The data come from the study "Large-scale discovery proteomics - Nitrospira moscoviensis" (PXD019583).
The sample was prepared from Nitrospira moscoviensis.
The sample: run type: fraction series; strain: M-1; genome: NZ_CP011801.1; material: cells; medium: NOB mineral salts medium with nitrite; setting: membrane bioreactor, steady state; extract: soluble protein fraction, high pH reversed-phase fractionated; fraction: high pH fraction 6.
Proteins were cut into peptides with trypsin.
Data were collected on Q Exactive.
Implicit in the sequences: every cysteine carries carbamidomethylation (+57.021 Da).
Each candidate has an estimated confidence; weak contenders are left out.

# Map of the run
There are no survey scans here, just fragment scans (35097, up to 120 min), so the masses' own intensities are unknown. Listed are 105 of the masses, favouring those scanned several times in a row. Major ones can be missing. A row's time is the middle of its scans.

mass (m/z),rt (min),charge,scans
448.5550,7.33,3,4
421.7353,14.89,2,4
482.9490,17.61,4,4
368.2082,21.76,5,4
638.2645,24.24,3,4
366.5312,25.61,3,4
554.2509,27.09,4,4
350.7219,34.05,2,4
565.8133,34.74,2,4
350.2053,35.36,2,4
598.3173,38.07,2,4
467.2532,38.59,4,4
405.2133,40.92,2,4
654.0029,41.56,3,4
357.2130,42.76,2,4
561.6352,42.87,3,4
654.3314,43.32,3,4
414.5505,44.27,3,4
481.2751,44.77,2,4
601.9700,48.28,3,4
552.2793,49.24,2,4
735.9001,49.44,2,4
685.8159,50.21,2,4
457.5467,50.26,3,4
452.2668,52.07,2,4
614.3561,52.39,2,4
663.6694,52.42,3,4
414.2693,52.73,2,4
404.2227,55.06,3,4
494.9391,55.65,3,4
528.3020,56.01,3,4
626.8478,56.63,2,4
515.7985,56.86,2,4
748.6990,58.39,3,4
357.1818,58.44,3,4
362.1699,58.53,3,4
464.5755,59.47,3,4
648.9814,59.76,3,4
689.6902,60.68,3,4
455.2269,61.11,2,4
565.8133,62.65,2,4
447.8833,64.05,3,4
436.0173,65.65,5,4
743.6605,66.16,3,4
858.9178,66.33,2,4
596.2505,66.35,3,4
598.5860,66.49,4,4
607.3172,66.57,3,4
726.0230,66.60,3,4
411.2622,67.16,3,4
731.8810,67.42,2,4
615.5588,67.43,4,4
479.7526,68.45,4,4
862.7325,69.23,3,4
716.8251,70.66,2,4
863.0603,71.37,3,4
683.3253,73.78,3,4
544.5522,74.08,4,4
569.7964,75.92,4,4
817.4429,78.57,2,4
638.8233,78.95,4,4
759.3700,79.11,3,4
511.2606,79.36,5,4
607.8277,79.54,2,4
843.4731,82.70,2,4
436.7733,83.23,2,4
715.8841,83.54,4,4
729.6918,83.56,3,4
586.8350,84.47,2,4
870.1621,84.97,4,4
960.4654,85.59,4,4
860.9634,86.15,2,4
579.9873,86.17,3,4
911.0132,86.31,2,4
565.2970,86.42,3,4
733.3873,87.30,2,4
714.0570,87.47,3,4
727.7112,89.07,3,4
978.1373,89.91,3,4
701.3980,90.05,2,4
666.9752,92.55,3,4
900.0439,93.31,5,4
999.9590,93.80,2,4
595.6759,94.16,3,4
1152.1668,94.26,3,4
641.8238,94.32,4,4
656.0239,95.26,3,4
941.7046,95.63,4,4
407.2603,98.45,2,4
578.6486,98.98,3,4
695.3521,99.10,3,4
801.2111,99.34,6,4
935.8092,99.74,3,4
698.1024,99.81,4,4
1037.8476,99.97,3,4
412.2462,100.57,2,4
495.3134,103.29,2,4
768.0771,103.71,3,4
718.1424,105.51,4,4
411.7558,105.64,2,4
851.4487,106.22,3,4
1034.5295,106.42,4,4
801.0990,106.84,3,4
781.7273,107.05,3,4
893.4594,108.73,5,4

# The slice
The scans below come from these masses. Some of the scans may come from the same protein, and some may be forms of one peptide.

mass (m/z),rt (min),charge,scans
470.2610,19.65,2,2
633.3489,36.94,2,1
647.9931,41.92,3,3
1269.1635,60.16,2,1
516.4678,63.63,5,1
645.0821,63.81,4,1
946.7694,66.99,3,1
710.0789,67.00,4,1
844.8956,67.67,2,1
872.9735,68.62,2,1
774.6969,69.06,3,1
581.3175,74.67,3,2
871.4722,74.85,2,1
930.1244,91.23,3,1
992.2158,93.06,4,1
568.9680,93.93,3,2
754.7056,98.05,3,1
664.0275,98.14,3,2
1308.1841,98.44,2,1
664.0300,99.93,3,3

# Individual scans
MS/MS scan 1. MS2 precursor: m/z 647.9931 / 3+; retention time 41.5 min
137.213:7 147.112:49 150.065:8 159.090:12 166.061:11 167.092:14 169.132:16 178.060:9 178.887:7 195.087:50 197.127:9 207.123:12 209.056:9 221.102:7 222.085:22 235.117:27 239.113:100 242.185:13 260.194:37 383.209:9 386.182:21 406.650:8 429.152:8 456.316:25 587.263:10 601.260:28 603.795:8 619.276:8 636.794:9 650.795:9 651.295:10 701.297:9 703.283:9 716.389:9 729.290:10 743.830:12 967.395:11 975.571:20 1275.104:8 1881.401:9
Top candidate: THFNSDQHPHVWPVLK
Chance of being right: 99%
Runners-up: none found
From: Peptidase C14 caspase domain-containing protein (NITMOv2_3684, A0A0K2GGK9)
Labelled peaks:
137.213 7 unknown
147.112 49 y1
150.065 8 unknown
159.090 12 imm W
166.061 11 unknown
167.092 14 unknown
169.132 16 int. PV-CO
178.060 9 unknown
178.887 7 unknown
195.087 50 unknown
197.127 9 int. PV
207.123 12 int. HP-CO
209.056 9 unknown
221.102 7 b2-H2O
222.085 22 unknown
235.117 27 int. HP
239.113 100 b2
242.185 13 y2-H2O
260.194 37 y2
383.209 9 int. VWP
386.182 21 b3
406.650 8 unknown
429.152 8 unknown
456.316 25 y4
587.263 10 unknown
601.260 28 b10++
603.795 8 unknown
619.276 8 unknown
636.794 9 unknown
650.795 9 b11++
651.295 10 b11++ isotope
701.297 9 unknown
703.283 9 unknown
716.389 9 int. PHVWPV
729.290 10 unknown
743.830 12 b12++
967.395 11 b8
975.571 20 y8
1275.104 8 unknown
1881.401 9 unknown

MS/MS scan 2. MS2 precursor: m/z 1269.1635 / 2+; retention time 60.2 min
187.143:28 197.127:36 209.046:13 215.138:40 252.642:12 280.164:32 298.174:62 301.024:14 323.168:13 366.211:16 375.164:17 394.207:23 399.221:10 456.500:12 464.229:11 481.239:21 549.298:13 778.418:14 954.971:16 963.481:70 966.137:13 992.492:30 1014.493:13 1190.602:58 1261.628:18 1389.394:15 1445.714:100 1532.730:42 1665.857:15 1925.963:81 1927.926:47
Top candidate: TLVPVTPGPAASPSAPTPASSTSSSLR isolated at M+1
Chance of being right: 90%
Runners-up: none found
From: Peptidase C14 caspase domain-containing protein (NITMOv2_3684, A0A0K2GGK9)
Labelled peaks:
187.143 28 a2
197.127 36 b2-H2O
209.046 13 unknown
215.138 40 b2
252.642 12 unknown
280.164 32 int. PVT-H2O
298.174 62 int. PVT
301.024 14 unknown
323.168 13 int. PGPA
366.211 16 unknown
375.164 17 unknown
394.207 23 int. PGPAA
399.221 10 unknown
456.500 12 unknown
464.229 11 unknown
481.239 21 int. PGPAAS
549.298 13 y5
778.418 14 unknown
954.971 16 y21-NH3++
963.481 70 y21++
966.137 13 unknown
992.492 30 y10
1014.493 13 unknown
1190.602 58 y12
1261.628 18 y13
1389.394 15 unknown
1445.714 100 y15
1532.730 42 y16
1665.857 15 unknown
1925.963 81 y21
1927.926 47 unknown

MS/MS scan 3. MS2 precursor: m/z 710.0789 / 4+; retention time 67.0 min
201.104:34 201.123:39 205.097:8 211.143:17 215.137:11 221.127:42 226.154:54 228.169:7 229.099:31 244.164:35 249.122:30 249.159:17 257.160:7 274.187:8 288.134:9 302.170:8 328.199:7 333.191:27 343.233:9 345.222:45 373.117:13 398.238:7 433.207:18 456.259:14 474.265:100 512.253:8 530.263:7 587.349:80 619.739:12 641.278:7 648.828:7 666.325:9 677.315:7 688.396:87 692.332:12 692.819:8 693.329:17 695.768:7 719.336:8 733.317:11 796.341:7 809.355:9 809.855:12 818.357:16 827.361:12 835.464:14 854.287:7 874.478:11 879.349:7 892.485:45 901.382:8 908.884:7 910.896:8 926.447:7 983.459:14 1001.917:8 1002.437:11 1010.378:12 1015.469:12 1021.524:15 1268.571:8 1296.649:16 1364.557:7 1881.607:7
Top candidate: KVPMPDCPSCHGVSTYEGFTLEAVR
Chance of being right: 99%
Runners-up: none found
From: Uncharacterized protein (NITMOv2_4300, A0A0K2GJ63)
Labelled peaks:
201.104 34 int. PM-CO
201.123 39 unknown
205.097 8 int. GF
211.143 17 b2-NH3
215.137 11 int. TL
221.127 42 int. FT-CO
226.154 54 unknown
228.169 7 b2
229.099 31 int. PM
244.164 35 unknown
249.122 30 int. FT
249.159 17 unknown
257.160 7 y2-NH3
274.187 8 y2
288.134 9 unknown
302.170 8 unknown
328.199 7 y3-NH3
333.191 27 unknown
343.233 9 unknown
345.222 45 y3
373.117 13 int. PDC
398.238 7 unknown
433.207 18 unknown
456.259 14 b4
474.265 100 y4
512.253 8 unknown
530.263 7 unknown
587.349 80 y5
619.739 12 unknown
641.278 7 unknown
648.828 7 unknown
666.325 9 unknown
677.315 7 unknown
688.396 87 y6
692.332 12 unknown
692.819 8 unknown
693.329 17 unknown
695.768 7 unknown
719.336 8 unknown
733.317 11 b13++
796.341 7 unknown
809.355 9 unknown
809.855 12 unknown
818.357 16 b15-H2O++
827.361 12 b15++
835.464 14 y7
854.287 7 unknown
874.478 11 y8-H2O
879.349 7 unknown
892.485 45 y8
901.382 8 unknown
908.884 7 b16++
910.896 8 unknown
926.447 7 unknown
983.459 14 unknown
1001.917 8 b18++
1002.437 11 unknown
1010.378 12 unknown
1015.469 12 unknown
1021.524 15 y9
1268.571 8 unknown
1296.649 16 unknown
1364.557 7 unknown
1881.607 7 unknown

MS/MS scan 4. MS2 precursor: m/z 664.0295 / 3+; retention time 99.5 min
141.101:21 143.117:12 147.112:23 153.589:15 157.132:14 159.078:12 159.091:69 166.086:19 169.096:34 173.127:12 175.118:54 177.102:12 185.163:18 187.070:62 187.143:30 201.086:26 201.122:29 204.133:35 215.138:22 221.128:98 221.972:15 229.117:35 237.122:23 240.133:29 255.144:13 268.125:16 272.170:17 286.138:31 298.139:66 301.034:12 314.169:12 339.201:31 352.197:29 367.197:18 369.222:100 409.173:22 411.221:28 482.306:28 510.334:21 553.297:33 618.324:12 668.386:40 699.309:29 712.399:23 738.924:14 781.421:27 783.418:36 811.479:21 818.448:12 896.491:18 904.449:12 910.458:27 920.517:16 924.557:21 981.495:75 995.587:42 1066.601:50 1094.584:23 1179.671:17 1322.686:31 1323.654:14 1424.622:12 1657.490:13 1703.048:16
Top candidate: ALRPDIDEALLDWLPPR
Chance of being right: 99%
Runners-up: none found
From: Peptidase C14 caspase domain-containing protein (NITMOv2_3684, A0A0K2GGK9)
Labelled peaks:
141.101 21 unknown
143.117 12 unknown
147.112 23 unknown
153.589 15 unknown
157.132 14 a2
159.078 12 unknown
159.091 69 imm W
166.086 19 unknown
169.096 34 unknown
173.127 12 unknown
175.118 54 y1
177.102 12 unknown
185.163 18 unknown
187.070 62 unknown
187.143 30 unknown
201.086 26 unknown
201.122 29 unknown
204.133 35 unknown
215.138 22 unknown
221.128 98 unknown
221.972 15 unknown
229.117 35 unknown
237.122 23 unknown
240.133 29 unknown
255.144 13 y2-NH3
268.125 16 unknown
272.170 17 y2
286.138 31 unknown
298.139 66 unknown
301.034 12 unknown
314.169 12 int. EAL
339.201 31 unknown
352.197 29 y3-NH3
367.197 18 unknown
369.222 100 y3
409.173 22 unknown
411.221 28 unknown
482.306 28 y4
510.334 21 unknown
553.297 33 unknown
618.324 12 unknown
668.386 40 y5
699.309 29 unknown
712.399 23 unknown
738.924 14 unknown
781.421 27 b7
783.418 36 y6
811.479 21 unknown
818.448 12 unknown
896.491 18 y7
904.449 12 unknown
910.458 27 b8
920.517 16 unknown
924.557 21 unknown
981.495 75 b9
995.587 42 unknown
1066.601 50 unknown
1094.584 23 b10
1179.671 17 unknown
1322.686 31 b12
1323.654 14 unknown
1424.622 12 unknown
1657.490 13 unknown
1703.048 16 unknown
Further peaks fit a co-eluting peptide: EGVVEPAELAALVSDHLLK (3+, m/z 664.03): 147.11 y1, 187.07 b2, 286.14 b3, 510.33 y4, 712.40 y6, 995.59 y9

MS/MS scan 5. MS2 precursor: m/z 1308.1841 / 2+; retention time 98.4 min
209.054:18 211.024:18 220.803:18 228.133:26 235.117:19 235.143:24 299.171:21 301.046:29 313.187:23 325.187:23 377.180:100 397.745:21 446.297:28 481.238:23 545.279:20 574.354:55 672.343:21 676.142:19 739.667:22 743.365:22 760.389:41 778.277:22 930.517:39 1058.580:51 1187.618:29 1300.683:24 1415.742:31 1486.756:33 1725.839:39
Top candidate: YVNLAGAALQQADLEGANLEGASLVK
Chance of being right: 90%
Runners-up: none found
From: Pentapeptide repeat protein (NITMOv2_3836, A0A0K2GGY8)
Labelled peaks:
209.054 18 unknown
211.024 18 unknown
220.803 18 unknown
228.133 26 int. NL
235.117 19 unknown
235.143 24 a2
299.171 21 int. NLA
301.046 29 unknown
313.187 23 int. ALQ
325.187 23 unknown
377.180 100 b3
397.745 21 unknown
446.297 28 y4
481.238 23 unknown
545.279 20 unknown
574.354 55 y6
672.343 21 b7-NH3
676.142 19 unknown
739.667 22 unknown
743.365 22 b8-NH3
760.389 41 b8
778.277 22 unknown
930.517 39 y9
1058.580 51 y11
1187.618 29 y12
1300.683 24 unknown
1415.742 31 y14
1486.756 33 y15
1725.839 39 y17-NH3

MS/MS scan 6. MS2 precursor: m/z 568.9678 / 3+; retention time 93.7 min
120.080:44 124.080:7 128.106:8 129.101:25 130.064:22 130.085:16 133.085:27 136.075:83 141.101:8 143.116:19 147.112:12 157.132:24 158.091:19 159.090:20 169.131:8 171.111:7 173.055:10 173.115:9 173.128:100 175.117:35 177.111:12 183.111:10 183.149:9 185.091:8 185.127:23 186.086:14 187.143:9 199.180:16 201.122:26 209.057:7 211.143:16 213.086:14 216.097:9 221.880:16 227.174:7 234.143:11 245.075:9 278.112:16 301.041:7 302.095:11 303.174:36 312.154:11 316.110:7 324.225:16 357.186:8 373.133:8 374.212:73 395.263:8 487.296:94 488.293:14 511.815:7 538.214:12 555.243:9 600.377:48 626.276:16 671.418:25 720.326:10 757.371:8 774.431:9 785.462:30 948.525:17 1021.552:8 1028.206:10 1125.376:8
Top candidate: SIGDEAALYNALLAGAR
Chance of being right: 99%
Runners-up: none found
From: Pentapeptide repeat protein (NITMOv2_3836, A0A0K2GGY8)
Labelled peaks:
120.080 44 unknown
124.080 7 unknown
128.106 8 unknown
129.101 25 unknown
130.064 22 unknown
130.085 16 unknown
133.085 27 unknown
136.075 83 imm Y
141.101 8 unknown
143.116 19 int. IG-CO
147.112 12 unknown
157.132 24 int. AL-CO
158.091 19 y1-NH3
159.090 20 unknown
169.131 8 unknown
171.111 7 int. IG
173.055 10 int. GD
173.115 9 unknown
173.128 100 a2
175.117 35 y1
177.111 12 unknown
183.111 10 b2-H2O
183.149 9 unknown
185.091 8 unknown
185.127 23 int. AL
186.086 14 int. NA
187.143 9 unknown
199.180 16 int. LL-CO
201.122 26 b2
209.057 7 unknown
211.143 16 unknown
213.086 14 unknown
216.097 9 unknown
221.880 16 unknown
227.174 7 int. LL
234.143 11 unknown
245.075 9 int. DE
278.112 16 int. YN
301.041 7 unknown
302.095 11 int. GDE
303.174 36 y3
312.154 11 unknown
316.110 7 int. DEA
324.225 16 unknown
357.186 8 y4-NH3
373.133 8 int. GDEA
374.212 73 y4
395.263 8 unknown
487.296 94 y5
488.293 14 unknown
511.815 7 unknown
538.214 12 unknown
555.243 9 b6-H2O
600.377 48 y6
626.276 16 b7-H2O
671.418 25 y7
720.326 10 unknown
757.371 8 b8
774.431 9 unknown
785.462 30 y8
948.525 17 y9
1021.552 8 unknown
1028.206 10 unknown
1125.376 8 unknown

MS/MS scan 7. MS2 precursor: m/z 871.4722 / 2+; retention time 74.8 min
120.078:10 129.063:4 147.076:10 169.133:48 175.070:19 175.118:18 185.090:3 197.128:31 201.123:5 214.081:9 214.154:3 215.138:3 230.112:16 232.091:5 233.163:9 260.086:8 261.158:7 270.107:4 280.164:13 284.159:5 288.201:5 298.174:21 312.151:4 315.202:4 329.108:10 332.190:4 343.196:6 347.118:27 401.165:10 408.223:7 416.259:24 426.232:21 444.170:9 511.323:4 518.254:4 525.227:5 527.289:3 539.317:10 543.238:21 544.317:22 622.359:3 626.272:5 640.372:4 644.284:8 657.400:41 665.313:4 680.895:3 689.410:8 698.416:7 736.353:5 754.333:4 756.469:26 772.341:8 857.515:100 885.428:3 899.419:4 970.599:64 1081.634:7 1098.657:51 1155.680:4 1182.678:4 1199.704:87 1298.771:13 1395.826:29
Top candidate: SSGDPVTQITVLQGAIR
Chance of being right: 99%
Runners-up: none found
From: Uncharacterized protein (NITMOv2_4858, A0A0K2GJV9)
Labelled peaks:
120.078 10 unknown
129.063 4 unknown
147.076 10 a2
169.133 48 int. PV-CO
175.070 19 b2
175.118 18 y1
185.090 3 unknown
197.128 31 int. PV
201.123 5 int. VT
214.081 9 b3-H2O
214.154 3 unknown
215.138 3 int. IT
230.112 16 int. TQ
232.091 5 b3
233.163 9 unknown
260.086 8 int. SGD
261.158 7 unknown
270.107 4 int. GDP
280.164 13 int. PVT-H2O
284.159 5 unknown
288.201 5 y2
298.174 21 int. PVT
312.151 4 int. DPV
315.202 4 unknown
329.108 10 b4-H2O
332.190 4 unknown
343.196 6 int. TQI
347.118 27 b4
401.165 10 unknown
408.223 7 unknown
416.259 24 y4
426.232 21 int. PVTQ
444.170 9 b5
511.323 4 unknown
518.254 4 unknown
525.227 5 b6-H2O
527.289 3 y5-NH3
539.317 10 int. PVTQI
543.238 21 b6
544.317 22 y5
622.359 3 unknown
626.272 5 b7-H2O
640.372 4 y6-NH3
644.284 8 b7
657.400 41 y6
665.313 4 unknown
680.895 3 unknown
689.410 8 y13-H2O++
698.416 7 y13++
736.353 5 unknown
754.333 4 b8-H2O
756.469 26 y7
772.341 8 b8
857.515 100 y8
885.428 3 b9
899.419 4 unknown
970.599 64 y9
1081.634 7 y10-NH3
1098.657 51 y10
1155.680 4 unknown
1182.678 4 y11-NH3
1199.704 87 y11
1298.771 13 y12
1395.826 29 y13
Further peaks fit a co-eluting peptide: FLVVCDHGEGAQGQAFYAFGEGAGK (3+, m/z 872.40): 261.16 b2, 332.19 y4, 518.25 y6, 736.35 y8, 899.42 y9

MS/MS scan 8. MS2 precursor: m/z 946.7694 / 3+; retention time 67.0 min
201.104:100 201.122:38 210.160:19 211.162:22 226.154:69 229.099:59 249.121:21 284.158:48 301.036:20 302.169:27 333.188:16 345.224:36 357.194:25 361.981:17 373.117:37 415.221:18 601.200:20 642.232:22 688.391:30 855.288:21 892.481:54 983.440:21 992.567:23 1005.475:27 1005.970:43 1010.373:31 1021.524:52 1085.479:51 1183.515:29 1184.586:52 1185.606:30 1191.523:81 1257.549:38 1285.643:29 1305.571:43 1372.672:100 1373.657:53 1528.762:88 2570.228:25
Top candidate: KVPMPDCPSCHGVSTYEGFTLEAVR isolated at M+1
Chance of being right: 99%
Runners-up: none found
From: Uncharacterized protein (NITMOv2_4300, A0A0K2GJ63)
Labelled peaks:
201.104 100 int. PM-CO
201.122 38 unknown
210.160 19 b2-H2O
211.162 22 unknown
226.154 69 unknown
229.099 59 int. PM
249.121 21 int. FT
284.158 48 unknown
301.036 20 unknown
302.169 27 unknown
333.188 16 unknown
345.224 36 y3
357.194 25 unknown
361.981 17 unknown
373.117 37 int. PDC
415.221 18 int. TLEA
601.200 20 unknown
642.232 22 unknown
688.391 30 y6
855.288 21 unknown
892.481 54 y8
983.440 21 unknown
992.567 23 unknown
1005.475 27 y18++
1005.970 43 y18++ isotope
1010.373 31 unknown
1021.524 52 y9
1085.479 51 y19++
1183.515 29 unknown
1184.586 52 y10
1185.606 30 unknown
1191.523 81 y21++
1257.549 38 unknown
1285.643 29 y11
1305.571 43 y23++
1372.672 100 y12
1373.657 53 unknown
1528.762 88 y14
2570.228 25 unknown

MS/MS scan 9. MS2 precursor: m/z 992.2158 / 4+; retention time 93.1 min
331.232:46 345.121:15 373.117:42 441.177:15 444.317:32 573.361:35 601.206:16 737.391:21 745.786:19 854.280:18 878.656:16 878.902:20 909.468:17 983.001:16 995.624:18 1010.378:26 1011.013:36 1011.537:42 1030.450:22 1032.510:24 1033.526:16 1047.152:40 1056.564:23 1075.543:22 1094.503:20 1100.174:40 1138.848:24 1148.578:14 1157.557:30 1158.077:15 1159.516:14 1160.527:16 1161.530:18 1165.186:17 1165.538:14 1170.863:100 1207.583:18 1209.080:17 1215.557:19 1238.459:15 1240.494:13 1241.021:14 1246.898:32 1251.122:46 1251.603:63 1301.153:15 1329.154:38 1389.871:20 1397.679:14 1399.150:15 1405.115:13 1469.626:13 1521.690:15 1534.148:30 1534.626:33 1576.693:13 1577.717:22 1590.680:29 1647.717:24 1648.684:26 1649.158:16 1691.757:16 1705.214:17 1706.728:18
Top candidate: KVPMPDCPSCHGVSTYEGFTLEAVRDWGTDELIAK
Chance of being right: 90%
Runners-up: none found
From: Uncharacterized protein (NITMOv2_4300, A0A0K2GJ63)
Labelled peaks:
331.232 46 y3
345.121 15 int. CPS
373.117 42 int. PDC
441.177 15 int. PMPD
444.317 32 y4
573.361 35 y5
601.206 16 int. PMPDC
737.391 21 y13++
745.786 19 unknown
854.280 18 unknown
878.656 16 unknown
878.902 20 unknown
909.468 17 unknown
983.001 16 unknown
995.624 18 unknown
1010.378 26 unknown
1011.013 36 y18++
1011.537 42 unknown
1030.450 22 unknown
1032.510 24 unknown
1033.526 16 unknown
1047.152 40 unknown
1056.564 23 unknown
1075.543 22 y19++
1094.503 20 unknown
1100.174 40 y29+++
1138.848 24 unknown
1148.578 14 y20-NH3++
1157.557 30 unknown
1158.077 15 unknown
1159.516 14 unknown
1160.527 16 unknown
1161.530 18 unknown
1165.186 17 unknown
1165.538 14 unknown
1170.863 100 y31+++
1207.583 18 y21++
1209.080 17 unknown
1215.557 19 unknown
1238.459 15 unknown
1240.494 13 unknown
1241.021 14 unknown
1246.898 32 y33+++
1251.122 46 y22++
1251.603 63 unknown
1301.153 15 unknown
1329.154 38 y24++
1389.871 20 unknown
1397.679 14 y25++
1399.150 15 unknown
1405.115 13 unknown
1469.626 13 unknown
1521.690 15 unknown
1534.148 30 unknown
1534.626 33 unknown
1576.693 13 unknown
1577.717 22 unknown
1590.680 29 unknown
1647.717 24 unknown
1648.684 26 unknown
1649.158 16 unknown
1691.757 16 unknown
1705.214 17 unknown
1706.728 18 unknown

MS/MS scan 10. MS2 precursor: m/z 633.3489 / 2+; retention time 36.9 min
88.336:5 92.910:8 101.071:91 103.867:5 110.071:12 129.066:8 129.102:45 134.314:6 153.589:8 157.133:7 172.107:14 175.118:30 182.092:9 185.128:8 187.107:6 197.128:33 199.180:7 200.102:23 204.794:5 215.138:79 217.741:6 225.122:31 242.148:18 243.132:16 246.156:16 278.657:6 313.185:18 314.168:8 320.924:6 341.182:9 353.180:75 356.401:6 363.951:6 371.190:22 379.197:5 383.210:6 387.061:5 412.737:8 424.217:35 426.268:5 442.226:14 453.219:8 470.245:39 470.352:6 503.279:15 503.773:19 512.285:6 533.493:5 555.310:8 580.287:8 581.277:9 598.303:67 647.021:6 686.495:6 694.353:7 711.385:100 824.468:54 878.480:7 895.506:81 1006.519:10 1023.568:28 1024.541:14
Top candidate: ELQALLQSHAR
Chance of being right: 99%
Runners-up: none found
From: Pentapeptide repeat protein (NITMOv2_3836, A0A0K2GGY8)
Labelled peaks:
88.336 5 unknown
92.910 8 unknown
101.071 91 imm Q
103.867 5 unknown
110.071 12 imm H
129.066 8 unknown
129.102 45 unknown
134.314 6 unknown
153.589 8 unknown
157.133 7 int. AL-CO
172.107 14 int. QA-CO
175.118 30 y1
182.092 9 unknown
185.128 8 int. AL
187.107 6 unknown
197.128 33 unknown
199.180 7 unknown
200.102 23 int. QA
204.794 5 unknown
215.138 79 a2
217.741 6 unknown
225.122 31 b2-H2O
242.148 18 int. LQ
243.132 16 b2
246.156 16 y2
278.657 6 unknown
313.185 18 int. LQA
314.168 8 unknown
320.924 6 unknown
341.182 9 unknown
353.180 75 b3-H2O
356.401 6 unknown
363.951 6 unknown
371.190 22 b3
379.197 5 unknown
383.210 6 y3
387.061 5 unknown
412.737 8 y7++
424.217 35 b4-H2O
426.268 5 int. LQAL
442.226 14 b4
453.219 8 y4-NH3
470.245 39 y4
470.352 6 unknown
503.279 15 y9-H2O++
503.773 19 y9-NH3++
512.285 6 y9++
533.493 5 unknown
555.310 8 b5
580.287 8 y5-H2O
581.277 9 y5-NH3
598.303 67 y5
647.021 6 unknown
686.495 6 unknown
694.353 7 y6-NH3
711.385 100 y6
824.468 54 y7
878.480 7 y8-NH3
895.506 81 y8
1006.519 10 unknown
1023.568 28 y9
1024.541 14 unknown

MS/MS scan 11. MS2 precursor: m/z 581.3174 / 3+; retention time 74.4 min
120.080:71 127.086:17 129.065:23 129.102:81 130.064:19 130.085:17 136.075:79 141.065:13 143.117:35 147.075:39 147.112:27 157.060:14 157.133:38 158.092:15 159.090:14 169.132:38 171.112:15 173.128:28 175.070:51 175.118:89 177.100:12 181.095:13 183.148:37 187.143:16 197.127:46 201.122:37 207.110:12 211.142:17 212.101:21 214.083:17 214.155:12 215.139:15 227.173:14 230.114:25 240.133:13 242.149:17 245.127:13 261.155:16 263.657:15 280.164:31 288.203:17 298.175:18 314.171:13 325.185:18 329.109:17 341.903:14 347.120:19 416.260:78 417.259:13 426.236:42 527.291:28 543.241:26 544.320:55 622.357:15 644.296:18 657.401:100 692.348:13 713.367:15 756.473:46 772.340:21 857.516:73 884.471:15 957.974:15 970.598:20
The same neutral mass as scan 7, in a different charge state and at about the same time. The peaks in common include that scan's y1, y2, y4, y5, y6, y7, y8 and y9.
Top candidate: SSGDPVTQITVLQGAIR
Chance of being right: 99%
Runners-up: none found
From: Uncharacterized protein (NITMOv2_4858, A0A0K2GJV9)
Labelled peaks:
120.080 71 unknown
127.086 17 unknown
129.065 23 int. GA
129.102 81 unknown
130.064 19 unknown
130.085 17 unknown
136.075 79 unknown
141.065 13 unknown
143.117 35 unknown
147.075 39 a2
147.112 27 unknown
157.060 14 b2-H2O
157.133 38 unknown
158.092 15 y1-NH3
159.090 14 unknown
169.132 38 int. PV-CO
171.112 15 unknown
173.128 28 int. VT-CO
175.070 51 b2
175.118 89 y1
177.100 12 unknown
181.095 13 unknown
183.148 37 unknown
187.143 16 int. IT-CO
197.127 46 int. PV
201.122 37 int. VT
207.110 12 unknown
211.142 17 unknown
212.101 21 int. TQ-H2O
214.083 17 b3-H2O
214.155 12 int. QI-CO
215.139 15 int. IT
227.173 14 unknown
230.114 25 int. TQ
240.133 13 unknown
242.149 17 int. QI
245.127 13 unknown
261.155 16 unknown
263.657 15 unknown
280.164 31 int. PVT-H2O
288.203 17 y2
298.175 18 int. PVT
314.171 13 unknown
325.185 18 unknown
329.109 17 b4-H2O
341.903 14 unknown
347.120 19 b4
416.260 78 y4
417.259 13 unknown
426.236 42 int. PVTQ
527.291 28 y5-NH3
543.241 26 b6
544.320 55 y5
622.357 15 unknown
644.296 18 b7
657.401 100 y6
692.348 13 unknown
713.367 15 unknown
756.473 46 y7
772.340 21 b8
857.516 73 y8
884.471 15 unknown
957.974 15 unknown
970.598 20 y9

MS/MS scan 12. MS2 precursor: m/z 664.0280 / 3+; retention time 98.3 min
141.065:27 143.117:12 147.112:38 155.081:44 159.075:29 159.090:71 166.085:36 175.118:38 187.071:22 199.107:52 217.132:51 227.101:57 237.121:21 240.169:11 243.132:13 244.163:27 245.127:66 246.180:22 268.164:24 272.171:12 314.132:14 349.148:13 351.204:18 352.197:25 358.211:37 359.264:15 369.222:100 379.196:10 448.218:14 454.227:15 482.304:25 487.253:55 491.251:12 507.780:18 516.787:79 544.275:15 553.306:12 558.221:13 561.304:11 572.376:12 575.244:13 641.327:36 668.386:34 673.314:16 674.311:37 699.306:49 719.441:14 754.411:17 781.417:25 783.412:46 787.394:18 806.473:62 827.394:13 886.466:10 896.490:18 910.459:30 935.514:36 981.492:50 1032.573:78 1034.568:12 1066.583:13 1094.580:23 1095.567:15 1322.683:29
The same precursor as scan 4. Shared peaks include that scan's b12, y1, y2, y3, y4, y5, y6 and y7.
Top candidate: ALRPDIDEALLDWLPPR
Chance of being right: 99%
Runners-up: none found
From: Peptidase C14 caspase domain-containing protein (NITMOv2_3684, A0A0K2GGK9)
Labelled peaks:
141.065 27 unknown
143.117 12 unknown
147.112 38 unknown
155.081 44 unknown
159.075 29 unknown
159.090 71 imm W
166.085 36 unknown
175.118 38 y1
187.071 22 unknown
199.107 52 unknown
217.132 51 unknown
227.101 57 unknown
237.121 21 unknown
240.169 11 unknown
243.132 13 unknown
244.163 27 unknown
245.127 66 unknown
246.180 22 unknown
268.164 24 unknown
272.171 12 y2
314.132 14 unknown
349.148 13 unknown
351.204 18 unknown
352.197 25 y3-NH3
358.211 37 unknown
359.264 15 unknown
369.222 100 y3
379.196 10 unknown
448.218 14 unknown
454.227 15 unknown
482.304 25 y4
487.253 55 unknown
491.251 12 b9++
507.780 18 unknown
516.787 79 unknown
544.275 15 unknown
553.306 12 b5
558.221 13 unknown
561.304 11 unknown
572.376 12 unknown
575.244 13 unknown
641.327 36 unknown
668.386 34 y5
673.314 16 unknown
674.311 37 unknown
699.306 49 unknown
719.441 14 unknown
754.411 17 unknown
781.417 25 b7
783.412 46 y6
787.394 18 unknown
806.473 62 unknown
827.394 13 unknown
886.466 10 unknown
896.490 18 y7
910.459 30 b8
935.514 36 unknown
981.492 50 b9
1032.573 78 unknown
1034.568 12 unknown
1066.583 13 a10
1094.580 23 b10
1095.567 15 unknown
1322.683 29 b12

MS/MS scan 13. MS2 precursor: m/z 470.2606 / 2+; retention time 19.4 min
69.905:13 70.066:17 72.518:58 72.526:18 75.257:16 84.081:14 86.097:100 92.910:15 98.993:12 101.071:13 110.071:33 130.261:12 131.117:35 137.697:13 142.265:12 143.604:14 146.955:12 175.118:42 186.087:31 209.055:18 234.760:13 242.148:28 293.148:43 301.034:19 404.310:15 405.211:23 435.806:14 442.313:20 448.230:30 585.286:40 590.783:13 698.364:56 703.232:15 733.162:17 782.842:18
Top candidate: LQLHAMAR
Chance of being right: 98%
Runners-up: none found
From: Peptidase C14 caspase domain-containing protein (NITMOv2_3684, A0A0K2GGK9)
Labelled peaks:
69.905 13 unknown
70.066 17 unknown
72.518 58 unknown
72.526 18 unknown
75.257 16 unknown
84.081 14 unknown
86.097 100 imm L/I
92.910 15 unknown
98.993 12 unknown
101.071 13 imm Q
110.071 33 imm H
130.261 12 unknown
131.117 35 unknown
137.697 13 unknown
142.265 12 unknown
143.604 14 unknown
146.955 12 unknown
175.118 42 y1
186.087 31 unknown
209.055 18 unknown
234.760 13 unknown
242.148 28 b2
293.148 43 y5++
301.034 19 unknown
404.310 15 unknown
405.211 23 y7-NH3++
435.806 14 unknown
442.313 20 unknown
448.230 30 y4
585.286 40 y5
590.783 13 unknown
698.364 56 y6
703.232 15 unknown
733.162 17 unknown
782.842 18 unknown

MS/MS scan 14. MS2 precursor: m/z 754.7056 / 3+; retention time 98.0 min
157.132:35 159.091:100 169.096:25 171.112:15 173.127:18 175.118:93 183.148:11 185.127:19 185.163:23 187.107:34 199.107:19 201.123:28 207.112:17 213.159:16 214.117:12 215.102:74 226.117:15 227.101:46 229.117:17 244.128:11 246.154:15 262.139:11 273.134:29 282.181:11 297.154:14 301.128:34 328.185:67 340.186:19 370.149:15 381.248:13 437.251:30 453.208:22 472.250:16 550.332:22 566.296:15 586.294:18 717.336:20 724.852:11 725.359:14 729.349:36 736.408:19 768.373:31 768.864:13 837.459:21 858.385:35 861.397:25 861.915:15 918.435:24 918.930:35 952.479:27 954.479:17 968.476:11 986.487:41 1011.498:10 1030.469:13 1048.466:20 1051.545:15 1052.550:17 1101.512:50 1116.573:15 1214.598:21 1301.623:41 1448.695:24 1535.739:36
Top candidate: VDLVNWSFSIDKEYLYDR
Chance of being right: 99%
Runners-up: none found
From: Peptidase C14 caspase domain-containing protein (NITMOv2_3684, A0A0K2GGK9)
Labelled peaks:
157.132 35 unknown
159.091 100 imm W
169.096 25 unknown
171.112 15 unknown
173.127 18 int. SI-CO
175.118 93 y1
183.148 11 unknown
185.127 19 unknown
185.163 23 int. LV-CO
187.107 34 a2
199.107 19 unknown
201.123 28 int. SI
207.112 17 unknown
213.159 16 int. LV
214.117 12 int. VN
215.102 74 b2
226.117 15 unknown
227.101 46 unknown
229.117 17 int. DL
244.128 11 int. DK
246.154 15 unknown
262.139 11 unknown
273.134 29 int. NW-CO
282.181 11 unknown
297.154 14 unknown
301.128 34 int. NW
328.185 67 b3
340.186 19 unknown
370.149 15 unknown
381.248 13 unknown
437.251 30 unknown
453.208 22 y3
472.250 16 unknown
550.332 22 unknown
566.296 15 y4
586.294 18 unknown
717.336 20 unknown
724.852 11 y11++
725.359 14 y11++ isotope
729.349 36 y5
736.408 19 unknown
768.373 31 y12++
768.864 13 unknown
837.459 21 unknown
858.385 35 y6
861.397 25 y13++
861.915 15 unknown
918.435 24 y14++
918.930 35 y14++ isotope
952.479 27 unknown
954.479 17 unknown
968.476 11 y7-H2O
986.487 41 y7
1011.498 10 unknown
1030.469 13 unknown
1048.466 20 unknown
1051.545 15 unknown
1052.550 17 unknown
1101.512 50 y8
1116.573 15 unknown
1214.598 21 y9
1301.623 41 y10
1448.695 24 y11
1535.739 36 y12

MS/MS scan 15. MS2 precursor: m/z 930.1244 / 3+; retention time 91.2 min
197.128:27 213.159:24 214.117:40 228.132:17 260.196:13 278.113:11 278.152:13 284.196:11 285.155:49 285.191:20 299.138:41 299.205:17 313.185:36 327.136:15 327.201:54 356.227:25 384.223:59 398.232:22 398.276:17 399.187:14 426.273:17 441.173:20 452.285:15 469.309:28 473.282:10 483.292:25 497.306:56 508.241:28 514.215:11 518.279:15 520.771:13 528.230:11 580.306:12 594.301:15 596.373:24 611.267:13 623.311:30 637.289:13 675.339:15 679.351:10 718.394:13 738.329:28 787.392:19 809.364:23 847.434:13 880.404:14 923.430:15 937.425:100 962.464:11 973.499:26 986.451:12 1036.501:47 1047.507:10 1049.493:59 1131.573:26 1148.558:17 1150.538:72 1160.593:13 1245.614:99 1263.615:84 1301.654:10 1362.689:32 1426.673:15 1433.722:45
Top candidate: YYNVVFHIGSTYVPVSDETVEELK
Chance of being right: 90%
Runners-up: none found
From: Uncharacterized protein (NITMOv2_4858, A0A0K2GJV9)
Labelled peaks:
197.128 27 unknown
213.159 24 unknown
214.117 40 unknown
228.132 17 unknown
260.196 13 y2
278.113 11 unknown
278.152 13 unknown
284.196 11 unknown
285.155 49 unknown
285.191 20 unknown
299.138 41 a2
299.205 17 unknown
313.185 36 int. NVV
327.136 15 b2
327.201 54 unknown
356.227 25 unknown
384.223 59 unknown
398.232 22 unknown
398.276 17 unknown
399.187 14 int. PVSD
426.273 17 unknown
441.173 20 b3
452.285 15 unknown
469.309 28 unknown
473.282 10 unknown
483.292 25 unknown
497.306 56 unknown
508.241 28 unknown
514.215 11 unknown
518.279 15 y4
520.771 13 unknown
528.230 11 int. PVSDE
580.306 12 unknown
594.301 15 unknown
596.373 24 unknown
611.267 13 unknown
623.311 30 y11++
637.289 13 unknown
675.339 15 unknown
679.351 10 unknown
718.394 13 y6
738.329 28 unknown
787.392 19 unknown
809.364 23 unknown
847.434 13 y7
880.404 14 unknown
923.430 15 b7
937.425 100 unknown
962.464 11 y8
973.499 26 unknown
986.451 12 unknown
1036.501 47 unknown
1047.507 10 unknown
1049.493 59 y9
1131.573 26 unknown
1148.558 17 y10
1150.538 72 unknown
1160.593 13 unknown
1245.614 99 y11
1263.615 84 b11-H2O
1301.654 10 unknown
1362.689 32 unknown
1426.673 15 b12-H2O
1433.722 45 unknown
Further peaks fit a co-eluting peptide: IVGGVAVINVGAATETEMK (2+, m/z 930.00): 213.16 b2, 278.15 y2, 327.20 b4, 497.31 b6, 508.24 y4, 596.37 b7, 738.33 y6, 809.36 y7, 880.40 y8, 937.43 y9, 1150.54 y11, 1362.69 y13, 1433.72 y14

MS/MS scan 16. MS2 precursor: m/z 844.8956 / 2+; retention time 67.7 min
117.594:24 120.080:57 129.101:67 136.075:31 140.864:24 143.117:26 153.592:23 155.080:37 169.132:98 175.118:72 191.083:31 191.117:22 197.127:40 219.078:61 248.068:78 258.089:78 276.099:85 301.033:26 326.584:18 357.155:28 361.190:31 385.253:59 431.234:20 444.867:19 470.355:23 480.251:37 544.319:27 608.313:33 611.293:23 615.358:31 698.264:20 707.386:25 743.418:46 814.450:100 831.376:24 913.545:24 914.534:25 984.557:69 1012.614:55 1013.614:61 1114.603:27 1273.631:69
Top candidate: none found

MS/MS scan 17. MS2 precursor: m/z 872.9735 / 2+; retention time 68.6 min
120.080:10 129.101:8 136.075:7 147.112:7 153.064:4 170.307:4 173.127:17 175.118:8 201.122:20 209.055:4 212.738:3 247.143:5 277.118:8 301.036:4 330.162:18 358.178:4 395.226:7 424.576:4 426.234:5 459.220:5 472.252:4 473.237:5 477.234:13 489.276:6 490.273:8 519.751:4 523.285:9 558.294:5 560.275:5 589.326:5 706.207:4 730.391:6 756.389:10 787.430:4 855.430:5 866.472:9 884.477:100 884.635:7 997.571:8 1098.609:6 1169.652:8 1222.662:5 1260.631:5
Top candidate: SLEFVATLPPTVQSQK
Chance of being right: 99%
Runners-up: none found
From: Peptidase C14 caspase domain-containing protein (NITMOv2_3684, A0A0K2GGK9)
Labelled peaks:
120.080 10 imm F
129.101 8 y1-H2O
136.075 7 unknown
147.112 7 y1
153.064 4 unknown
170.307 4 unknown
173.127 17 a2
175.118 8 unknown
201.122 20 b2
209.055 4 unknown
212.738 3 unknown
247.143 5 int. FV
277.118 8 int. EF
301.036 4 unknown
330.162 18 b3
358.178 4 unknown
395.226 7 int. PPTV
424.576 4 unknown
426.234 5 int. PTVQ
459.220 5 b4-H2O
472.252 4 y4-H2O
473.237 5 y4-NH3
477.234 13 b4
489.276 6 unknown
490.273 8 y9-H2O++
519.751 4 unknown
523.285 9 int. PPTVQ
558.294 5 b5-H2O
560.275 5 unknown
589.326 5 y5
706.207 4 unknown
730.391 6 unknown
756.389 10 unknown
787.430 4 y7
855.430 5 unknown
866.472 9 y8-H2O
884.477 100 y8
884.635 7 unknown
997.571 8 y9
1098.609 6 y10
1169.652 8 y11
1222.662 5 unknown
1260.631 5 unknown

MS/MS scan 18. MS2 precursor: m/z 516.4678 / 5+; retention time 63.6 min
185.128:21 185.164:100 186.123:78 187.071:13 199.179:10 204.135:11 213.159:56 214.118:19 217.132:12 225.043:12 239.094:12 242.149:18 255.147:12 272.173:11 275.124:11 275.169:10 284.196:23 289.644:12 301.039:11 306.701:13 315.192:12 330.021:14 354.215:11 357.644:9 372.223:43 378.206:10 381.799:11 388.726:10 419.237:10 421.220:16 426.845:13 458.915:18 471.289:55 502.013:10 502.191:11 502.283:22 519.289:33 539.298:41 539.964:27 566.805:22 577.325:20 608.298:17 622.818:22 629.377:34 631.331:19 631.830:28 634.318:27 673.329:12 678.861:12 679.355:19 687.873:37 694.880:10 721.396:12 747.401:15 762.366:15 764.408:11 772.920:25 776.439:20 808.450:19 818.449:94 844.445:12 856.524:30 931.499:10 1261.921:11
Top candidate: MTGEETTVLAGLLEEHRPQPGRR isolated at M+1
Chance of being right: 90%
Runners-up: none found
From: Formate dehydrogenase, gamma subunit (fdsG, A0A0K2GH83)
Labelled peaks:
185.128 21 unknown
185.164 100 unknown
186.123 78 unknown
187.071 13 unknown
199.179 10 unknown
204.135 11 unknown
213.159 56 unknown
214.118 19 unknown
217.132 12 unknown
225.043 12 unknown
239.094 12 unknown
242.149 18 int. LAG
255.147 12 unknown
272.173 11 unknown
275.124 11 unknown
275.169 10 unknown
284.196 23 int. VLA
289.644 12 unknown
301.039 11 unknown
306.701 13 unknown
315.192 12 unknown
330.021 14 unknown
354.215 11 unknown
357.644 9 unknown
372.223 43 unknown
378.206 10 y9+++
381.799 11 unknown
388.726 10 unknown
419.237 10 unknown
421.220 16 y10+++
426.845 13 unknown
458.915 18 y11+++
471.289 55 unknown
502.013 10 unknown
502.191 11 unknown
502.283 22 y8++
519.289 33 unknown
539.298 41 y14+++
539.964 27 unknown
566.805 22 y9++
577.325 20 unknown
608.298 17 unknown
622.818 22 y10-NH3++
629.377 34 unknown
631.331 19 y10++
631.830 28 y10++ isotope
634.318 27 unknown
673.329 12 unknown
678.861 12 y11-H2O++
679.355 19 y11-NH3++
687.873 37 y11++
694.880 10 unknown
721.396 12 unknown
747.401 15 unknown
762.366 15 unknown
764.408 11 y13-NH3++
772.920 25 y13++
776.439 20 unknown
808.450 19 y14++
818.449 94 unknown
844.445 12 unknown
856.524 30 unknown
931.499 10 unknown
1261.921 11 unknown

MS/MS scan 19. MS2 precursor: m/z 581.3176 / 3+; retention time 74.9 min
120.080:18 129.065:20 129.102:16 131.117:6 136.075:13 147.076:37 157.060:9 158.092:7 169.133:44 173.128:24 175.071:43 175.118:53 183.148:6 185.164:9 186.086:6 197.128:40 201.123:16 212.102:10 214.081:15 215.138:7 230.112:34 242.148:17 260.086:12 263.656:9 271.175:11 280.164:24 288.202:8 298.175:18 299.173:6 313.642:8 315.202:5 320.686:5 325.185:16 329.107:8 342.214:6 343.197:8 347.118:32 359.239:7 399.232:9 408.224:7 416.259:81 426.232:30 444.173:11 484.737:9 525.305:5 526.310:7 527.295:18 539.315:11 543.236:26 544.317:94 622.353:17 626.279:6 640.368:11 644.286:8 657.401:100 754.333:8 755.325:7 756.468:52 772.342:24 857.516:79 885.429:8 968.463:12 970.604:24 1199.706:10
The same precursor as scan 11 and at about the same time. Shared peaks include scan 11's y1, y2, y4, y5, y6, y7, y8 and y9.
Top candidate: SSGDPVTQITVLQGAIR
Chance of being right: 99%
Runners-up: none found
From: Uncharacterized protein (NITMOv2_4858, A0A0K2GJV9)
Labelled peaks:
120.080 18 unknown
129.065 20 int. GA
129.102 16 unknown
131.117 6 unknown
136.075 13 unknown
147.076 37 a2
157.060 9 b2-H2O
158.092 7 y1-NH3
169.133 44 int. PV-CO
173.128 24 int. VT-CO
175.071 43 b2
175.118 53 y1
183.148 6 unknown
185.164 9 unknown
186.086 6 int. QG
197.128 40 int. PV
201.123 16 int. VT
212.102 10 int. TQ-H2O
214.081 15 b3-H2O
215.138 7 int. IT
230.112 34 int. TQ
242.148 17 int. QI
260.086 12 int. SGD
263.656 9 unknown
271.175 11 y2-NH3
280.164 24 int. PVT-H2O
288.202 8 y2
298.175 18 int. PVT
299.173 6 unknown
313.642 8 unknown
315.202 5 unknown
320.686 5 unknown
325.185 16 int. TQI-H2O
329.107 8 b4-H2O
342.214 6 y3-NH3
343.197 8 int. TQI
347.118 32 b4
359.239 7 y3
399.232 9 y4-NH3
408.224 7 unknown
416.259 81 y4
426.232 30 int. PVTQ
444.173 11 b5
484.737 9 unknown
525.305 5 unknown
526.310 7 unknown
527.295 18 y5-NH3
539.315 11 int. PVTQI
543.236 26 b6
544.317 94 y5
622.353 17 unknown
626.279 6 b7-H2O
640.368 11 y6-NH3
644.286 8 b7
657.401 100 y6
754.333 8 b8-H2O
755.325 7 b8-NH3
756.468 52 y7
772.342 24 b8
857.516 79 y8
885.429 8 b9
968.463 12 b10-H2O
970.604 24 y9
1199.706 10 y11

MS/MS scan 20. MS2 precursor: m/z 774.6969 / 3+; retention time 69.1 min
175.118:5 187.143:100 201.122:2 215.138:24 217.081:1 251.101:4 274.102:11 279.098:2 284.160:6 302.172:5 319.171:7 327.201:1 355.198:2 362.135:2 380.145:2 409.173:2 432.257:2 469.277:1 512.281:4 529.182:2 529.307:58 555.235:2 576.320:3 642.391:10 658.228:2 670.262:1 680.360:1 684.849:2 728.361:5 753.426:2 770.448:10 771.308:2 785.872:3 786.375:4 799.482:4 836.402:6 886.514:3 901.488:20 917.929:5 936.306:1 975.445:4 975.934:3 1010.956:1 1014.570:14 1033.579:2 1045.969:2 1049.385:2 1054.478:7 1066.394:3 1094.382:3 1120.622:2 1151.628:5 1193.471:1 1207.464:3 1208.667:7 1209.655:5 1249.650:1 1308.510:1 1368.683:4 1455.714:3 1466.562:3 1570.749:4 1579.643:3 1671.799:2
Top candidate: TLSADYTDSCGHLMQIPIGSR
Chance of being right: 99%
Runners-up: none found
From: Peptidase C14 caspase domain-containing protein (NITMOv2_3684, A0A0K2GGK9)
Labelled peaks:
175.118 5 y1
187.143 100 a2
201.122 2 int. LS
215.138 24 b2
217.081 1 int. TD
251.101 4 int. DY-CO
274.102 11 int. SAD
279.098 2 int. DY
284.160 6 b3-H2O
302.172 5 b3
319.171 7 y3
327.201 1 unknown
355.198 2 b4-H2O
362.135 2 int. DYT-H2O
380.145 2 int. DYT
409.173 2 unknown
432.257 2 y4
469.277 1 unknown
512.281 4 y5-NH3
529.182 2 unknown
529.307 58 y5
555.235 2 unknown
576.320 3 y10++
642.391 10 y6
658.228 2 unknown
670.262 1 unknown
680.360 1 unknown
684.849 2 y12++
728.361 5 y13++
753.426 2 y7-NH3
770.448 10 y7
771.308 2 unknown
785.872 3 y14++
786.375 4 y14++ isotope
799.482 4 unknown
836.402 6 y15++
886.514 3 unknown
901.488 20 y8
917.929 5 y16++
936.306 1 unknown
975.445 4 y17++
975.934 3 unknown
1010.956 1 y18++
1014.570 14 y9
1033.579 2 unknown
1045.969 2 y19-NH3++
1049.385 2 unknown
1054.478 7 y19++
1066.394 3 unknown
1094.382 3 unknown
1120.622 2 unknown
1151.628 5 y10
1193.471 1 unknown
1207.464 3 unknown
1208.667 7 unknown
1209.655 5 unknown
1249.650 1 unknown
1308.510 1 b12
1368.683 4 y12
1455.714 3 y13
1466.562 3 unknown
1570.749 4 y14
1579.643 3 unknown
1671.799 2 y15
Further peaks fit a co-eluting peptide: TAQESFSPPAFIVR (2+, m/z 775.40): 799.48 y7, 886.51 y8, 1033.58 y9, 1249.65 y11

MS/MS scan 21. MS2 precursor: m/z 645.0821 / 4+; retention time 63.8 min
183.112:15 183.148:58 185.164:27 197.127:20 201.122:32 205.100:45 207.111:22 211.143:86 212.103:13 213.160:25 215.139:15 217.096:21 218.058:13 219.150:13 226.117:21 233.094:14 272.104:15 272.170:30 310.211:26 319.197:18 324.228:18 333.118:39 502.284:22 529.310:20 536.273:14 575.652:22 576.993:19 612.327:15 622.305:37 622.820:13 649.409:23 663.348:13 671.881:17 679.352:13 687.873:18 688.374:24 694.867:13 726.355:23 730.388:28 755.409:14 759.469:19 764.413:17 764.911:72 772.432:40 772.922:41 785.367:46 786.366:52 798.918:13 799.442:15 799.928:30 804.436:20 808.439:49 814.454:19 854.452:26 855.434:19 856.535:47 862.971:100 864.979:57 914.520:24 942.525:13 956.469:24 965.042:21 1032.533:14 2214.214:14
Top candidate: MTGEETTVLAGLLEEHRPQPGRR
Chance of being right: 90%
Runners-up: none found
From: Formate dehydrogenase, gamma subunit (fdsG, A0A0K2GH83)
Labelled peaks:
183.112 15 unknown
183.148 58 unknown
185.164 27 unknown
197.127 20 unknown
201.122 32 unknown
205.100 45 a2
207.111 22 unknown
211.143 86 unknown
212.103 13 unknown
213.160 25 unknown
215.139 15 unknown
217.096 21 unknown
218.058 13 unknown
219.150 13 unknown
226.117 21 unknown
233.094 14 b2
272.104 15 b3-H2O
272.170 30 unknown
310.211 26 unknown
319.197 18 unknown
324.228 18 unknown
333.118 39 unknown
502.284 22 y8++
529.310 20 unknown
536.273 14 unknown
575.652 22 unknown
576.993 19 y15+++
612.327 15 y22++++
622.305 37 unknown
622.820 13 y10-NH3++
649.409 23 unknown
663.348 13 unknown
671.881 17 unknown
679.352 13 y11-NH3++
687.873 18 y11++
688.374 24 y11++ isotope
694.867 13 unknown
726.355 23 unknown
730.388 28 unknown
755.409 14 unknown
759.469 19 unknown
764.413 17 y13-NH3++
764.911 72 unknown
772.432 40 unknown
772.922 41 y13++
785.367 46 unknown
786.366 52 unknown
798.918 13 unknown
799.442 15 y14-H2O++
799.928 30 y14-NH3++
804.436 20 unknown
808.439 49 y14++
814.454 19 unknown
854.452 26 unknown
855.434 19 unknown
856.535 47 unknown
862.971 100 unknown
864.979 57 y15++
914.520 24 y16++
942.525 13 unknown
956.469 24 unknown
965.042 21 y17++
1032.533 14 unknown
2214.214 14 unknown

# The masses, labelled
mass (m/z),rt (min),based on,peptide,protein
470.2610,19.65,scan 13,LQLHAMAR,Peptidase C14 caspase domain-containing protein (A0A0K2GGK9)
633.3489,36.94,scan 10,ELQALLQSHAR,Pentapeptide repeat protein (A0A0K2GGY8)
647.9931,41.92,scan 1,THFNSDQHPHVWPVLK,Peptidase C14 caspase domain-containing protein (A0A0K2GGK9)
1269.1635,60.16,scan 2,TLVPVTPGPAASPSAPTPASSTSSSLR isolated at M+1,Peptidase C14 caspase domain-containing protein (A0A0K2GGK9)
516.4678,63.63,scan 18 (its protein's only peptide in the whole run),MTGEETTVLAGLLEEHRPQPGRR isolated at M+1,fdsG (rests on one peptide)
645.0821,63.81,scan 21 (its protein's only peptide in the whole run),MTGEETTVLAGLLEEHRPQPGRR,fdsG (rests on one peptide)
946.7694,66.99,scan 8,KVPMPDCPSCHGVSTYEGFTLEAVR isolated at M+1,Uncharacterized protein (A0A0K2GJ63)
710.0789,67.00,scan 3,KVPMPDCPSCHGVSTYEGFTLEAVR,Uncharacterized protein (A0A0K2GJ63)
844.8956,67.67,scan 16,unlabelled,-
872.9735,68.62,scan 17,SLEFVATLPPTVQSQK,Peptidase C14 caspase domain-containing protein (A0A0K2GGK9)
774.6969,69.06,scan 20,TLSADYTDSCGHLMQIPIGSR,Peptidase C14 caspase domain-containing protein (A0A0K2GGK9)
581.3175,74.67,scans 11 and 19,SSGDPVTQITVLQGAIR,Uncharacterized protein (A0A0K2GJV9)
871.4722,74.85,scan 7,SSGDPVTQITVLQGAIR,Uncharacterized protein (A0A0K2GJV9)
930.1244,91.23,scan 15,YYNVVFHIGSTYVPVSDETVEELK,Uncharacterized protein (A0A0K2GJV9)
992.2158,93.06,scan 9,KVPMPDCPSCHGVSTYEGFTLEAVRDWGTDELIAK,Uncharacterized protein (A0A0K2GJ63)
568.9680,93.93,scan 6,SIGDEAALYNALLAGAR,Pentapeptide repeat protein (A0A0K2GGY8)
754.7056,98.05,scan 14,VDLVNWSFSIDKEYLYDR,Peptidase C14 caspase domain-containing protein (A0A0K2GGK9)
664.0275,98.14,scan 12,ALRPDIDEALLDWLPPR,Peptidase C14 caspase domain-containing protein (A0A0K2GGK9)
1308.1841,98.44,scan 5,YVNLAGAALQQADLEGANLEGASLVK,Pentapeptide repeat protein (A0A0K2GGY8)
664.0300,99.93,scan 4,ALRPDIDEALLDWLPPR,Peptidase C14 caspase domain-containing protein (A0A0K2GGK9)

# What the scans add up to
- Scans 1, 2, 4, 12, 13, 14, 17 and 20: 7 peptides of Peptidase C14 caspase domain-containing protein (NITMOv2_3684, A0A0K2GGK9). These scans cover residues 60-80, 114-131, 136-143, 220-246, 314-329, 429-445 and 593-608 of its 630 residues.
- Scans 3, 8 and 9: 2 peptides of Uncharacterized protein (NITMOv2_4300, A0A0K2GJ63). These scans cover residues 31-65 of its 90 residues.
- Scans 5, 6 and 10: 3 peptides of Pentapeptide repeat protein (NITMOv2_3836, A0A0K2GGY8). These scans cover residues 47-57, 145-161 and 274-299 of its 468 residues.
- Scans 7, 11, 15 and 19: 2 peptides of Uncharacterized protein (NITMOv2_4858, A0A0K2GJV9). These scans cover residues 14-37 and 71-87 of its 89 residues.